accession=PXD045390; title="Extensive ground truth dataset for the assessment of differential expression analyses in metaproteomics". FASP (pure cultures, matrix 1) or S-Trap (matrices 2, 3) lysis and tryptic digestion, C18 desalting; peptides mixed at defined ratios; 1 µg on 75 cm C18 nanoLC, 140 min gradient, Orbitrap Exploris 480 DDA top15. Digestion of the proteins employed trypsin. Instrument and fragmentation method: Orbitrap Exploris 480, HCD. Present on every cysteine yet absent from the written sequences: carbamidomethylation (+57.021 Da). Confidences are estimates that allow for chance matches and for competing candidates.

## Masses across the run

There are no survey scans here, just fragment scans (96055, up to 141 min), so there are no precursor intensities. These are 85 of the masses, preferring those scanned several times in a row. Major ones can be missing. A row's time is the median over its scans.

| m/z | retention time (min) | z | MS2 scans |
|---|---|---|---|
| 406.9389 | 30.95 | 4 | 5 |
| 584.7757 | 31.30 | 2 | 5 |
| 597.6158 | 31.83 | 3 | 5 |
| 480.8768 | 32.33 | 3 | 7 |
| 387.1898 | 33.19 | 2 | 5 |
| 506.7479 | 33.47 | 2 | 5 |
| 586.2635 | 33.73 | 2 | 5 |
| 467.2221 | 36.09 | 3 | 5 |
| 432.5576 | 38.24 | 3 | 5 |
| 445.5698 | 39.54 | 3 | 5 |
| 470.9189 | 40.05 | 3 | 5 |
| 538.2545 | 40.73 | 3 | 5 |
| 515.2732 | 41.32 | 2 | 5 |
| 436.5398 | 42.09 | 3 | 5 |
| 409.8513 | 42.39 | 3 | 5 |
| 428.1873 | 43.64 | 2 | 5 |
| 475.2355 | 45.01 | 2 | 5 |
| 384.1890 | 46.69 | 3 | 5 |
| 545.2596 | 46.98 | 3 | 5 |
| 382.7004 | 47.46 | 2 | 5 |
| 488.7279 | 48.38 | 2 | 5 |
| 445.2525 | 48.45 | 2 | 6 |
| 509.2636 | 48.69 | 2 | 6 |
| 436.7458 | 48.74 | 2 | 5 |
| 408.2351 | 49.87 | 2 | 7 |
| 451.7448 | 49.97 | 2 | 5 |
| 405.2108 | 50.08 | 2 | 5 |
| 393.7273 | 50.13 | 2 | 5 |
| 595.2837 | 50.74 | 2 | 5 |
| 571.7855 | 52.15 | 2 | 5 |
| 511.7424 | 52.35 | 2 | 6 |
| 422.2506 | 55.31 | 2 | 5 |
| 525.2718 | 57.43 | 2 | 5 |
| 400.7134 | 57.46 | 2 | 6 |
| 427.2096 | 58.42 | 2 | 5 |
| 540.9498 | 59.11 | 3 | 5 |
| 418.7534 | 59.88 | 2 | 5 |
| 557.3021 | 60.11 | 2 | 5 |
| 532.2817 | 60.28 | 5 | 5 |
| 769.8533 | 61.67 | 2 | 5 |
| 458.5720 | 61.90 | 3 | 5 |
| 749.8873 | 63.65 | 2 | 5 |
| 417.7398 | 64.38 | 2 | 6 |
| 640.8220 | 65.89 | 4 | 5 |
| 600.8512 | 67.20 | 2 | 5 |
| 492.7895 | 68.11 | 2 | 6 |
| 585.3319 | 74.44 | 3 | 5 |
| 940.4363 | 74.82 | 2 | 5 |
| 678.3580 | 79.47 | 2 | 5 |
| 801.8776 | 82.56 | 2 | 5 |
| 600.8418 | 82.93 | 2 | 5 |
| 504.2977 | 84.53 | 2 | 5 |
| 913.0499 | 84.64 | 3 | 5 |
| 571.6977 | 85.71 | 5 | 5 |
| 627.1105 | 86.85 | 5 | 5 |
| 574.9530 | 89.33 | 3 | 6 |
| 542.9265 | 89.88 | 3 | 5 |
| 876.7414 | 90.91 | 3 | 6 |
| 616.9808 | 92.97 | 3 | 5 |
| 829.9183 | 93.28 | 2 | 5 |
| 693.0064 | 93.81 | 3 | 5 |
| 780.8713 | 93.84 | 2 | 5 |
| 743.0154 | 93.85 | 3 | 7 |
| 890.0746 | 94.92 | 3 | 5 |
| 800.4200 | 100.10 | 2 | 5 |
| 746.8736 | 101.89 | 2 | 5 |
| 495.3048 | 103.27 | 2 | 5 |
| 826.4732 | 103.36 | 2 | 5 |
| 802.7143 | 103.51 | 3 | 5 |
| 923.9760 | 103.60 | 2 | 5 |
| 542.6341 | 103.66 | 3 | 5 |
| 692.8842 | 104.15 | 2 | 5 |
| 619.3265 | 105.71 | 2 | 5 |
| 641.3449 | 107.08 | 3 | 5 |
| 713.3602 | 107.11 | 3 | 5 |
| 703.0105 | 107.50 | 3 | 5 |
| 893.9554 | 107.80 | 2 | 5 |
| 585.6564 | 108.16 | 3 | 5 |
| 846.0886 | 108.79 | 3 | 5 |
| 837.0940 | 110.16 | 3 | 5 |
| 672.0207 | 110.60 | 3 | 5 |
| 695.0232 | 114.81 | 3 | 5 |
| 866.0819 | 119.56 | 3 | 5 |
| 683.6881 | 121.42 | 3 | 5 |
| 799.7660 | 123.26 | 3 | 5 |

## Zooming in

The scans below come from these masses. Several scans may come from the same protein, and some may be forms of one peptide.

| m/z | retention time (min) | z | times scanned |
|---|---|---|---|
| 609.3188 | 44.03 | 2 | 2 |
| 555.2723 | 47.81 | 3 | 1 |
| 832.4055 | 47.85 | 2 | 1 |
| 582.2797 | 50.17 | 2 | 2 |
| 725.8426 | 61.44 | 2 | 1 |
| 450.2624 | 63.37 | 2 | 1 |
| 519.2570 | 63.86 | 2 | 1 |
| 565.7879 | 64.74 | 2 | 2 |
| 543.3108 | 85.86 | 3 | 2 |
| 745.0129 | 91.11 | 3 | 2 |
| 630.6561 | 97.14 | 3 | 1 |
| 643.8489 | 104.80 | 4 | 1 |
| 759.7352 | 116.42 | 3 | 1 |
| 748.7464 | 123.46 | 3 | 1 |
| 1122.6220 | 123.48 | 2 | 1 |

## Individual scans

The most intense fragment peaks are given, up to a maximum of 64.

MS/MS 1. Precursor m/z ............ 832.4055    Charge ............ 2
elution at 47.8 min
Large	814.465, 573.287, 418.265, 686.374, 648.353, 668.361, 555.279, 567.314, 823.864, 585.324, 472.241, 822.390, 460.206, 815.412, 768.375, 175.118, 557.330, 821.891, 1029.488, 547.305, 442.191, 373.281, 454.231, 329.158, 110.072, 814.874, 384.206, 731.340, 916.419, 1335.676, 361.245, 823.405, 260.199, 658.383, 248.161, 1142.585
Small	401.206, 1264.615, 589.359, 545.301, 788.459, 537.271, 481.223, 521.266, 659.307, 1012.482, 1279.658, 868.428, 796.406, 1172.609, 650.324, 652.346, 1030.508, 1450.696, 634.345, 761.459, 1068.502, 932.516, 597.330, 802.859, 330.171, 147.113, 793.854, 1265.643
Sequences that fit:
1. GRDAPVAESEAYATAR [90%]
From: tRNA pseudouridine synthase B (truB, Q1MN41, Rhizobium johnstonii)
Explained peaks:
175.118	y1
329.158	b3
1335.676	y13
823.405	precursor-H2O(2+)
401.206	y4-NH3
1264.615	y12
659.307	b13(2+)
1012.482	b10
868.428	y8
796.406	b8
650.324	b7-NH3
652.346	y6
1450.696	y14
634.345	y6-H2O
1068.502	y10
330.171	y3-NH3

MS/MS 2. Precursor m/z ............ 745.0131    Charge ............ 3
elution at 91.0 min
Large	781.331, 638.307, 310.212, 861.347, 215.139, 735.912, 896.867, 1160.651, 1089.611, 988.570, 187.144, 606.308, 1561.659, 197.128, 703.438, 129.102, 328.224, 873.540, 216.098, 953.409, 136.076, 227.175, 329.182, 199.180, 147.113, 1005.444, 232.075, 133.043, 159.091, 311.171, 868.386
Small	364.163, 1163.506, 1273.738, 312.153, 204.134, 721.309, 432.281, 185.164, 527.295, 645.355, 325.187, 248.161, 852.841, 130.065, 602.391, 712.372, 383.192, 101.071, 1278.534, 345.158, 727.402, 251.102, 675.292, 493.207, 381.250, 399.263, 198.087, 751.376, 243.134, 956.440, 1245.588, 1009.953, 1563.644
Sequences that fit:
1. LTLLACPDADSAHFEVECGK [99%]
From: tRNA pseudouridine synthase B (truB, Q1MN41, Rhizobium johnstonii)
Explained peaks:
781.331	y14(2+)
310.212	b3-H2O
861.347	y15(2+)
215.139	b2
896.867	y16(2+)
187.144	a2
1561.659	y14
197.128	b2-H2O
129.102	y1-H2O
328.224	b3
953.409	y17(2+)
227.175	int(LL)
199.180	int(LL-CO)
147.113	y1
1005.444	y8
232.075	int(AC)
133.043	immonium C(cam)
868.386	y7
364.163	y3
1163.506	y10
204.134	y2
852.841	y15-NH3(2+)
1278.534	y11
345.158	int(LAC)
675.292	y12(2+)
493.207	y4
1009.953	y18(2+)

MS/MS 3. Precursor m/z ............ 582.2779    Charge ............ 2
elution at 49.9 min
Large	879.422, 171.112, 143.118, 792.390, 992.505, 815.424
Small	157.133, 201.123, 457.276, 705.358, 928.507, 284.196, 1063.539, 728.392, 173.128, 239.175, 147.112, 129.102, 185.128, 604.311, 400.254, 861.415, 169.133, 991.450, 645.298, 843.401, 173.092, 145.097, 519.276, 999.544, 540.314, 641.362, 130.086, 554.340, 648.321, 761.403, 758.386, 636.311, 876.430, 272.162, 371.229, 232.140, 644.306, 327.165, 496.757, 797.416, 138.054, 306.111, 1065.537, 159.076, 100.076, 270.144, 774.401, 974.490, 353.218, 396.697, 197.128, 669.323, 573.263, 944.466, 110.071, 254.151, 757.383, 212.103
Sequences that fit:
1. ATDDLEGDVTK [90%]
From: tRNA pseudouridine synthase B (truB, Q1MN41, Rhizobium johnstonii)
Explained peaks:
147.112	y1
129.102	y1-H2O
991.450	y9
173.092	b2
145.097	a2
519.276	y5
130.086	y1-NH3
648.321	y6
761.403	y7
876.430	y8
573.263	precursor-H2O(2+)
Another precursor seems to contribute: VAISSTM(ox)GPGVK/2 at m/z 581.81, with b2 171.112, b3 284.196, b4 371.229, y4 400.254, y5 457.276, y6 604.311, y7 705.358, y8 792.390, y9 879.422, y10 992.505, y11 1063.539

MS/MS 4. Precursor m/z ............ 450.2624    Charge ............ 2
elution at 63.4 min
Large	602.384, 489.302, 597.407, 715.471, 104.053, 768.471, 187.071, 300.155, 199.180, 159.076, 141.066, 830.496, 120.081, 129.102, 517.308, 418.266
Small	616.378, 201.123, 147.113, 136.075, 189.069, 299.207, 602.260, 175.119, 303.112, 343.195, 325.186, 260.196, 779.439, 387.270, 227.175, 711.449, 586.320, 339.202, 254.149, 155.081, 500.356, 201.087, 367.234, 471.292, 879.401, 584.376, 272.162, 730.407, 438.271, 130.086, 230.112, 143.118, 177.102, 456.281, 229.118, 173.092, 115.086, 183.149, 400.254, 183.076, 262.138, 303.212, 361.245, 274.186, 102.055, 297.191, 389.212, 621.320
Sequences that fit:
1. MGNPILVR [99%]
From: tRNA pseudouridine synthase B (truB, Q1MN41, Rhizobium johnstonii)
Explained peaks:
597.407	y5
104.053	immonium M
768.471	y7
189.069	b2
299.207	y5(2+)
175.119	y1
303.112	b3
325.186	int(NPI)
387.270	y3
711.449	y6
500.356	y4
438.271	int(NPIL)
274.186	y2

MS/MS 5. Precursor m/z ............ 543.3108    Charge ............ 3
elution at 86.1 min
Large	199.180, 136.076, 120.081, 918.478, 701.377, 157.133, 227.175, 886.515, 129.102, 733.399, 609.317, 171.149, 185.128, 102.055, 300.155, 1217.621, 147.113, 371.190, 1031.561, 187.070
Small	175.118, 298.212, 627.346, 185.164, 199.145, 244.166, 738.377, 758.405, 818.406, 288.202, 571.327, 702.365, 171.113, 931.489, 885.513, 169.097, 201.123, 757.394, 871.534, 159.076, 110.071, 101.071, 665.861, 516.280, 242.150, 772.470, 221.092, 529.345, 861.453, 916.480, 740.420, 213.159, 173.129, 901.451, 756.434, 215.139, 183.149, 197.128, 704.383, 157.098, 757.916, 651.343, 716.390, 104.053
Sequences that fit:
1. LIAIGEIGQGEFRPK [99%]
From: tRNA pseudouridine synthase B (truB, Q1MN41, Rhizobium johnstonii)
Explained peaks:
199.180	a2
120.081	immonium F
918.478	y8
701.377	y13(2+)
157.133	int(IA-CO)
227.175	b2
129.102	y1-H2O
733.399	y6
609.317	y11(2+)
185.128	int(IA)
102.055	immonium E
300.155	int(IGE)
1217.621	y11
147.113	y1
371.190	int(AIGE)
1031.561	y9
187.070	int(GE)
298.212	b3
244.166	y2
171.113	int(IG)
159.076	int(GE-CO)
101.071	immonium Q
665.861	y12(2+)
516.280	y9(2+)
242.150	int(AIG)
861.453	y7
901.451	y8-NH3
757.916	y14(2+)

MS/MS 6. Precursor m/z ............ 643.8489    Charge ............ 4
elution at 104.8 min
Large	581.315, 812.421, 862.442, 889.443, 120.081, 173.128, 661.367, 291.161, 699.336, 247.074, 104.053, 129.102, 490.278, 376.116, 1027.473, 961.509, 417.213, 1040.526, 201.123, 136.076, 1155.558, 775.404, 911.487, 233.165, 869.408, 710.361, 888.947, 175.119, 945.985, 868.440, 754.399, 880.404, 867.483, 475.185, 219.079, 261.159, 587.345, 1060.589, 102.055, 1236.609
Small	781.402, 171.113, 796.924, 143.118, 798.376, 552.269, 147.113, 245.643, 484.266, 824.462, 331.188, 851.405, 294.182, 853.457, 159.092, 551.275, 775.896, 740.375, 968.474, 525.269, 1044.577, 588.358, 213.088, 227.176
Sequences that fit:
1. GRPISGWLILDKPVDFGSTEAVSK [90%]
From: tRNA pseudouridine synthase B (truB, Q1MN41, Rhizobium johnstonii)
Explained peaks:
120.081	immonium F
129.102	y1-H2O
961.509	b18-NH3(2+)
754.399	b7
867.483	b8
102.055	immonium E
1236.609	y12
796.924	y15(2+)
147.113	y1
824.462	b15(2+)
853.457	y16(2+)
159.092	immonium W
740.375	y14(2+)
Another precursor seems to contribute: MDEVIFEEFK/2 at m/z 643.80, with b2 247.074, y2 294.182, b3 376.116, b4 475.185, y4 552.269, y5 699.336, y6 812.421, y7 911.487, y8 1040.526, y9 1155.558

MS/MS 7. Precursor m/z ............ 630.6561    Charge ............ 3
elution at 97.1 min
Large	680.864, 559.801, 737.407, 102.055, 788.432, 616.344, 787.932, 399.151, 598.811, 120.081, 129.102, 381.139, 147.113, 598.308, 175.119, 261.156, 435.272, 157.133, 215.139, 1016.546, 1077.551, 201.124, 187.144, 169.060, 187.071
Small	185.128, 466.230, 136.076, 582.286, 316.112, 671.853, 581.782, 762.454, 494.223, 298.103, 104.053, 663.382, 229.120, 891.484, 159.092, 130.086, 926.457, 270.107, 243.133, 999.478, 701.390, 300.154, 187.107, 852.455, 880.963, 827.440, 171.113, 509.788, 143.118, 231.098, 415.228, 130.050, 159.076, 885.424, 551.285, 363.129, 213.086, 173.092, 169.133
Sequences that fit:
1. EGETIEIPSREVDIFR [99%]
From: tRNA pseudouridine synthase B (truB, Q1MN41, Rhizobium johnstonii)
Explained peaks:
680.864	y11(2+)
559.801	y9(2+)
737.407	y12(2+)
102.055	a1
788.432	y13(2+)+i
616.344	y10(2+)
787.932	y13(2+)
399.151	b4-H2O
120.081	immonium F
175.119	y1
435.272	y3
215.139	int(TI)
201.124	int(EV-CO)
187.144	int(TI-CO)
169.060	b2-H2O
187.071	b2
316.112	b3
298.103	b3-H2O
229.120	int(EV)
243.133	int(IE)
852.455	y14(2+)
880.963	y15(2+)
231.098	int(ET)
159.076	a2
551.285	y9-NH3(2+)
213.086	int(ET-H2O)

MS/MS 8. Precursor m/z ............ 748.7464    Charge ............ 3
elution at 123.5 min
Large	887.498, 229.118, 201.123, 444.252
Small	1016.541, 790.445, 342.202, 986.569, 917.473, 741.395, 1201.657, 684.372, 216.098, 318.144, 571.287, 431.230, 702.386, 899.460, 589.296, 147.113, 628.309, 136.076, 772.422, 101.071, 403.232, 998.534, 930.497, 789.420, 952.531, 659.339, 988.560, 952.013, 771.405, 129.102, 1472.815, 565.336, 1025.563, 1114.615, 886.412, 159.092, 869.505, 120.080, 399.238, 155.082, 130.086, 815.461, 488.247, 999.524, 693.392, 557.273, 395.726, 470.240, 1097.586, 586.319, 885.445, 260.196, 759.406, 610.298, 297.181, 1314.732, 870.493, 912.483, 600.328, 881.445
Sequences that fit:
1. DILPGYIGTISQVPPQFSAIK [99%]
From: tRNA pseudouridine synthase B (truB, Q1MN41, Rhizobium johnstonii)
Explained peaks:
887.498	y8
229.118	b2
201.123	a2
444.252	y8(2+)
790.445	y7
342.202	b3
986.569	y9
1201.657	y11
216.098	int(SQ)
318.144	int(PGY)
431.230	int(LPGY)
589.296	int(PGYIGT)
147.113	y1
628.309	int(PPQFSA)
136.076	immonium Y
772.422	b7
101.071	immonium Q
930.497	b9
659.339	b6
952.013	y18(2+)
129.102	y1-H2O
1472.815	y14
565.336	y5
1025.563	b10-H2O
1114.615	y10
120.080	immonium F
155.082	int(PG)
130.086	y1-NH3
488.247	int(PGYIG)
693.392	y6
557.273	int(PPQFS)
395.726	y7(2+)
470.240	int(PPQF)
260.196	y2
1314.732	y12
912.483	b9-H2O

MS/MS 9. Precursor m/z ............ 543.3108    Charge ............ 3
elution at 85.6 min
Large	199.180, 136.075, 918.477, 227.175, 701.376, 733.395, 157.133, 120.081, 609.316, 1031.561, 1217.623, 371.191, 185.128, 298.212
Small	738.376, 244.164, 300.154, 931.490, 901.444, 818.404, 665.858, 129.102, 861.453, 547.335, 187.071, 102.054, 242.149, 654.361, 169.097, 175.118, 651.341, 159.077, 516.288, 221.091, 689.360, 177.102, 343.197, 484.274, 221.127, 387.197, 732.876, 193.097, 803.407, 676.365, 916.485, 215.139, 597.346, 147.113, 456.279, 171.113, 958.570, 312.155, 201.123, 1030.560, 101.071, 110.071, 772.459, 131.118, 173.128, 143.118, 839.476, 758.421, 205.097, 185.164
The same precursor as scan 5 and at about the same time. Shared peaks include that scan's y7, y8, y9, y9(2+), y11, y11(2+), y12(2+) and y13(2+).
Sequences that fit:
1. LIAIGEIGQGEFRPK [99%]
From: tRNA pseudouridine synthase B (truB, Q1MN41, Rhizobium johnstonii)
Explained peaks:
199.180	a2
918.477	y8
227.175	b2
701.376	y13(2+)
733.395	y6
157.133	int(IA-CO)
120.081	immonium F
609.316	y11(2+)
1031.561	y9
1217.623	y11
371.191	int(AIGE)
185.128	int(IA)
298.212	b3
244.164	y2
300.154	int(IGE)
901.444	y8-NH3
665.858	y12(2+)
129.102	y1-H2O
861.453	y7
547.335	y4
187.071	int(GE)
102.054	immonium E
242.149	int(AIG)
159.077	int(GE-CO)
516.288	y9(2+)
147.113	y1
171.113	int(IG)
101.071	immonium Q
143.118	int(IG-CO)
Another precursor seems to contribute: YGFETVIEMDKAPK/3 at m/z 543.27, with b2 221.091, y6 689.360, y7 818.404, y8 931.490, y9 1030.560

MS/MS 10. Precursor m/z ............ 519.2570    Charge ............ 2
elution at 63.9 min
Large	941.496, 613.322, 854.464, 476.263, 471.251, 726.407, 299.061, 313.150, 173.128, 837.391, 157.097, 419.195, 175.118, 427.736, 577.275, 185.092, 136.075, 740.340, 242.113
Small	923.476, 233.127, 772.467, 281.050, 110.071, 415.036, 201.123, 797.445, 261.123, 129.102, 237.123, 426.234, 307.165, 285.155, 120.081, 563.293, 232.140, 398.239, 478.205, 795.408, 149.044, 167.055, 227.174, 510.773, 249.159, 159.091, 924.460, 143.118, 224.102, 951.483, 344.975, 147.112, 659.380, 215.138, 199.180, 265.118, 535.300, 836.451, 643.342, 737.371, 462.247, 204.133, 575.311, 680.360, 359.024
Sequences that fit:
1. TVPYVMDGR [99%]
From: tRNA pseudouridine synthase B (truB, Q1MN41, Rhizobium johnstonii)
Explained peaks:
173.128	a2
837.391	y7
419.195	y7(2+)
175.118	y1
577.275	y5
136.075	immonium Y
740.340	y6
201.123	b2
232.140	y2
478.205	y4

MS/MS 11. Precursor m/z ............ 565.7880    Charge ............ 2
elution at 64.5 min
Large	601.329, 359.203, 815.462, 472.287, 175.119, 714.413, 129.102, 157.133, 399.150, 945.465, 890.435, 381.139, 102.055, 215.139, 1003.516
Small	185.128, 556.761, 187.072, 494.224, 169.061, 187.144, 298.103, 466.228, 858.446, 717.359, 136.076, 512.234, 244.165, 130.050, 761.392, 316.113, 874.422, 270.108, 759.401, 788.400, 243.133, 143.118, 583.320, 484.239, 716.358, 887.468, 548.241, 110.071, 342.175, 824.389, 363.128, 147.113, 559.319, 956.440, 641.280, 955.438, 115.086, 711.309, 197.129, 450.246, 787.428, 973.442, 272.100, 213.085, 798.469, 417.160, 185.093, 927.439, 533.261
Compared with scan 7, this peptide measures about 759.39 Da lighter. Recurring here: that scan's b2, b3 and y1.
Sequences that fit:
1. EGETIEIPSR [99%]
From: tRNA pseudouridine synthase B (truB, Q1MN41, Rhizobium johnstonii)
Explained peaks:
601.329	y5
359.203	y3
815.462	y7
472.287	y4
175.119	y1
714.413	y6
399.150	b4-H2O
102.055	a1
215.139	int(TI)
187.072	b2
169.061	b2-H2O
187.144	int(TI-CO)
298.103	b3-H2O
512.234	b5-H2O
316.113	b3
243.133	int(IE)
583.320	y5-H2O
342.175	y3-NH3
641.280	b6-H2O
197.129	int(TI-H2O)
417.160	b4
185.093	int(PS)
Another precursor seems to contribute: AIADAEAELAR/2 at m/z 565.30, with b2 185.128, y5 559.319, y7 759.401, y8 874.422, y9 945.465

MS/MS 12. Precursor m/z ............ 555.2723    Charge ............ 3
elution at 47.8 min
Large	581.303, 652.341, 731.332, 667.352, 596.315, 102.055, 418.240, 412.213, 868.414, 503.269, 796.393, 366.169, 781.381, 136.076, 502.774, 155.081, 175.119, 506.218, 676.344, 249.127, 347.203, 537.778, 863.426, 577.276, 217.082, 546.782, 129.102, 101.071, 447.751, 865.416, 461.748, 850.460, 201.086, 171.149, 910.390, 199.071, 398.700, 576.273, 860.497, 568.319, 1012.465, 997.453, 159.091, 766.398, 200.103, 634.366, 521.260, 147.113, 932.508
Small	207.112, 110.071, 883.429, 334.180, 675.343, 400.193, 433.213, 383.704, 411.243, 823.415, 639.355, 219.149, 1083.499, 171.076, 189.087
Same neutral mass as scan 1, in a different charge state and at about the same time. Recurring here: scan 1's b8, b10, y1, y6 and y8.
Sequences that fit:
1. GRDAPVAESEAYATAR [99%]
From: tRNA pseudouridine synthase B (truB, Q1MN41, Rhizobium johnstonii)
Explained peaks:
581.303	y5
652.341	y6
667.352	b7
596.315	b6
102.055	immonium E
418.240	y4
868.414	y8
796.393	b8
781.381	y7
136.076	immonium Y
175.119	y1
249.127	b5(2+)
347.203	y3
217.082	int(ES)
865.416	b9-H2O
201.086	int(AE)
199.071	int(ES-H2O)
398.700	b8(2+)
568.319	a6
1012.465	b10
997.453	y9
883.429	b9
334.180	b7(2+)
400.193	b4
433.213	b9-H2O(2+)
639.355	a7
1083.499	b11
189.087	int(ES-CO)
Another precursor seems to contribute: VFHHILGQPQSEDR/3 at m/z 554.95, with y4 506.218, b4 521.260, y6 731.332, b8 932.508

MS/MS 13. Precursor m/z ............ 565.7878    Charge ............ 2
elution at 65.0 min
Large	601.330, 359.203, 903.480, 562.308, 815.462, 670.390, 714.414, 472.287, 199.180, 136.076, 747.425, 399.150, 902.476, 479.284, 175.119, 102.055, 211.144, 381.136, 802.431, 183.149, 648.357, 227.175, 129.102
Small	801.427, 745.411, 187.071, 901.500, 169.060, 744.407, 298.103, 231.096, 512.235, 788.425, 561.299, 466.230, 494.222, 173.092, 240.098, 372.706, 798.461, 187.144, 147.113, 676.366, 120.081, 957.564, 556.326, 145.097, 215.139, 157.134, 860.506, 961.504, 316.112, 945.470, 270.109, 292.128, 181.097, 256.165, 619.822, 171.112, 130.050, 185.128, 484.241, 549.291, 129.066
The same precursor as scan 11 and at about the same time. Shared peaks include scan 11's b2, b3, y1, y3, y4, y5, y6 and y7.
Sequences that fit:
1. EGETIEIPSR [99%]
From: tRNA pseudouridine synthase B (truB, Q1MN41, Rhizobium johnstonii)
Explained peaks:
601.330	y5
359.203	y3
815.462	y7
714.414	y6
472.287	y4
399.150	b4-H2O
175.119	y1
102.055	a1
187.071	b2
169.060	b2-H2O
298.103	b3-H2O
512.235	b5-H2O
316.112	b3

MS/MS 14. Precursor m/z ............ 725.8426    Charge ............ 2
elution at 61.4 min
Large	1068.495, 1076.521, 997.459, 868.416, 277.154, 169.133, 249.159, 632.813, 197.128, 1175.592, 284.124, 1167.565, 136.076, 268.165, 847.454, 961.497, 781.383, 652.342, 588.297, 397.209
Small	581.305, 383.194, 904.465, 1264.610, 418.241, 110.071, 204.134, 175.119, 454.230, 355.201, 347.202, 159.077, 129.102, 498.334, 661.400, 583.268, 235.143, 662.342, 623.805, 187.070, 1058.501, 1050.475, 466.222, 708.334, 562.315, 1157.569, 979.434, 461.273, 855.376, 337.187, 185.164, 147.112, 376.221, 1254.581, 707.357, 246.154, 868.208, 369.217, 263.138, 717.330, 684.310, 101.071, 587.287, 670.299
Relative to scan 12, the neutral mass is about 213.12 Da lighter. The peaks in common include that scan's y1, y3, y4, y5, y6, y7, y8 and y9. Shifted by that mass: scan 12's b4 to 187.070 (b2 here), b6 to 383.194 (b4 here), b7 to 454.230 (b5 here), b8 to 583.268 (b6 here), b9 to 670.299 (b7 here).
Sequences that fit:
1. DAPVAESEAYATAR [99%]
From: tRNA pseudouridine synthase B (truB, Q1MN41, Rhizobium johnstonii)
Explained peaks:
1068.495	y10
997.459	y9
868.416	y8
169.133	int(PV-CO)
632.813	y12(2+)
197.128	int(PV)
284.124	b3
1167.565	y11
136.076	immonium Y
268.165	int(APV)
781.383	y7
652.342	y6
397.209	int(PVAE)
581.305	y5
383.194	b4
1264.610	y12
418.241	y4
175.119	y1
454.230	b5
347.202	y3
159.077	a2
583.268	b6
623.805	y12-H2O(2+)
187.070	b2
1050.475	y10-H2O
246.154	y2
717.330	precursor-NH3(2+)
670.299	b7
Another precursor seems to contribute: LYVDGGPSTTGTVGK/2 at m/z 726.37, with y1 147.112, y2 204.134, b2 277.154, b3 376.221, y5 461.273, y9 847.454, y11 961.497, y12 1076.521, y13 1175.592

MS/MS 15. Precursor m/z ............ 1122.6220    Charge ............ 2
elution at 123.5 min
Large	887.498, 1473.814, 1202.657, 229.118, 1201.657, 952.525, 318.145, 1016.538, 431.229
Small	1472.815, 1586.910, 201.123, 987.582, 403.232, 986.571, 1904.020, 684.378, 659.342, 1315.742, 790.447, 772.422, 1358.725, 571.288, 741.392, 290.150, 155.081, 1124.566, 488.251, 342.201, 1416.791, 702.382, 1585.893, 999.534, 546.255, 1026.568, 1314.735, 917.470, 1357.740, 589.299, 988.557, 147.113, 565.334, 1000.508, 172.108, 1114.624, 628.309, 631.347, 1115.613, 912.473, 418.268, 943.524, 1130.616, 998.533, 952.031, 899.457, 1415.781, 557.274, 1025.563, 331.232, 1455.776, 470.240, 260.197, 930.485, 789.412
The same neutral mass as scan 8, in a different charge state and at about the same time. Shared peaks include that scan's y7, y8, y9, y10, y11, y12, y14 and y18(2+).
Sequences that fit:
1. DILPGYIGTISQVPPQFSAIK [99%]
From: tRNA pseudouridine synthase B (truB, Q1MN41, Rhizobium johnstonii)
Explained peaks:
887.498	y8
1202.657	y11+i
229.118	b2
1201.657	y11
318.145	int(PGY)
431.229	int(LPGY)
1472.815	y14
201.123	a2
987.582	y9+i
986.571	y9
659.342	b6
790.447	y7
772.422	b7
155.081	int(PG)
488.251	int(PGYIG)
342.201	b3
1585.893	y15
1314.735	y12
1357.740	b13
589.299	int(PGYIGT)
147.113	y1
565.334	y5
1114.624	y10
628.309	int(PPQFSA)
631.347	a6
912.473	b9-H2O
418.268	y4
1130.616	b11
952.031	y18(2+)
1415.781	y13
557.274	int(PPQFS)
1025.563	b10-H2O
331.232	y3
1455.776	y14-NH3
470.240	int(PPQF)
260.197	y2
930.485	b9

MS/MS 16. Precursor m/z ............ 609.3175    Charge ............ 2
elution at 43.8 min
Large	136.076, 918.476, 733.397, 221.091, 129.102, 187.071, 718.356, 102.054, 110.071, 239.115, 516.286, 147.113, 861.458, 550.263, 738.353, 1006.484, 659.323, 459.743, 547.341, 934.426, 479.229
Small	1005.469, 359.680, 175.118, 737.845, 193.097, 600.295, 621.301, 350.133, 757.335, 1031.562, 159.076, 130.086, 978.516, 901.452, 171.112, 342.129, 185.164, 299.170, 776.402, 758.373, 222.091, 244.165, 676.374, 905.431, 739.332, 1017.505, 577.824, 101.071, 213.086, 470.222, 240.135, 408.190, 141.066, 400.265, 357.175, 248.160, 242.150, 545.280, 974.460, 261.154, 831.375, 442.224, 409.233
Relative to scan 5, the neutral mass is about 410.29 Da lighter. The peaks in common include that scan's y1, y2, y6, y7, y8, y9 and y9(2+).
Sequences that fit:
1. GEIGQGEFRPK [99%]
From: tRNA pseudouridine synthase B (truB, Q1MN41, Rhizobium johnstonii)
Explained peaks:
918.476	y8
733.397	y6
129.102	y1-H2O
187.071	b2
102.054	immonium E
516.286	y9(2+)
147.113	y1
861.458	y7
459.743	y8(2+)
547.341	y4
479.229	b9-NH3(2+)
1031.562	y9
159.076	a2
130.086	y1-NH3
901.452	y8-NH3
299.170	int(IGQ)
244.165	y2
676.374	y5
101.071	immonium Q
400.265	y3
357.175	b4
974.460	b9

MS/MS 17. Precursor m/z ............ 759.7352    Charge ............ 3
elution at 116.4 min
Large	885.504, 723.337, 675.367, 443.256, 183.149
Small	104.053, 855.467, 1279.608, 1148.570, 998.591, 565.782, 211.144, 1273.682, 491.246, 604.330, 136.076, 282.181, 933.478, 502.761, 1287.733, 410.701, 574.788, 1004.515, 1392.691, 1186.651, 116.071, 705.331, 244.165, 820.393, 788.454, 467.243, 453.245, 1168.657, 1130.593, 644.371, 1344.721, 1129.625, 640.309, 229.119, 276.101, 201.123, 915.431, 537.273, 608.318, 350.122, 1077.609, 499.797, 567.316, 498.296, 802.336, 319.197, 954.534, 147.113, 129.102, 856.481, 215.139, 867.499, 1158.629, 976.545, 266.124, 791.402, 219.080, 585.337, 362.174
Sequences that fit:
1. AGHAGTLDPLASGMLPIALGDATK [99%]
From: tRNA pseudouridine synthase B (truB, Q1MN41, Rhizobium johnstonii)
Explained peaks:
885.504	y9
723.337	b8
675.367	y7
443.256	y9(2+)
183.149	int(PL-CO)
104.053	immonium M
1279.608	b14
1148.570	b13
998.591	y10
565.782	b13-H2O(2+)
211.144	int(PL)
1273.682	y13
491.246	y5
604.330	y6
282.181	int(PLA)
933.478	b10
502.761	b11(2+)
410.701	b9(2+)
574.788	b13(2+)
1004.515	b11
1392.691	b15
1186.651	y12
116.071	y2-NH3(2+)
705.331	b8-H2O
820.393	b9
788.454	y8
467.243	b10(2+)
1344.721	y14
1129.625	y11
640.309	b14(2+)
229.119	int(LD)
276.101	int(SGM)
201.123	int(LD-CO)
537.273	b12-H2O(2+)
608.318	b7
499.797	y10(2+)
567.316	int(PIALGD)
319.197	y3
147.113	y1
129.102	y1-H2O
215.139	int(TL)
867.499	y9-H2O
266.124	b3
362.174	b8(2+)

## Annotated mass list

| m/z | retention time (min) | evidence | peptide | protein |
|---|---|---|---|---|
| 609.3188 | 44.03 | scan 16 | GEIGQGEFRPK | truB |
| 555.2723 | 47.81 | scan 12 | GRDAPVAESEAYATAR | truB |
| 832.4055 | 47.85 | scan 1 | GRDAPVAESEAYATAR | truB |
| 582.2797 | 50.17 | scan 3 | ATDDLEGDVTK | truB |
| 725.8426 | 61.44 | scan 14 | DAPVAESEAYATAR | truB |
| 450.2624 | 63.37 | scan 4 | MGNPILVR | truB |
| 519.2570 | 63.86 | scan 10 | TVPYVMDGR | truB |
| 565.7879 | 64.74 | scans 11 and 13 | EGETIEIPSR | truB |
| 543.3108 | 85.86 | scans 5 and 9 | LIAIGEIGQGEFRPK | truB |
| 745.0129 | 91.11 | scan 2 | LTLLACPDADSAHFEVECGK | truB |
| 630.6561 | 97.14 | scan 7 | EGETIEIPSREVDIFR | truB |
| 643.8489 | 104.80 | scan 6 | GRPISGWLILDKPVDFGSTEAVSK | truB |
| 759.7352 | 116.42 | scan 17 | AGHAGTLDPLASGMLPIALGDATK | truB |
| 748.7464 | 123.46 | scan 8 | DILPGYIGTISQVPPQFSAIK | truB |
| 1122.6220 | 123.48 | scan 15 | DILPGYIGTISQVPPQFSAIK | truB |

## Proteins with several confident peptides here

- Scans 1, 2, 3, 4, 5, 6, 7, 8, 9, 10, 11, 12, 13, 14, 15, 16 and 17: 13 peptides of tRNA pseudouridine synthase B (truB, Q1MN41, Rhizobium johnstonii). These scans cover residues 9-32, 42-74, 88-98, 111-131, 143-178, 266-289 and 292-306 of its 310 residues.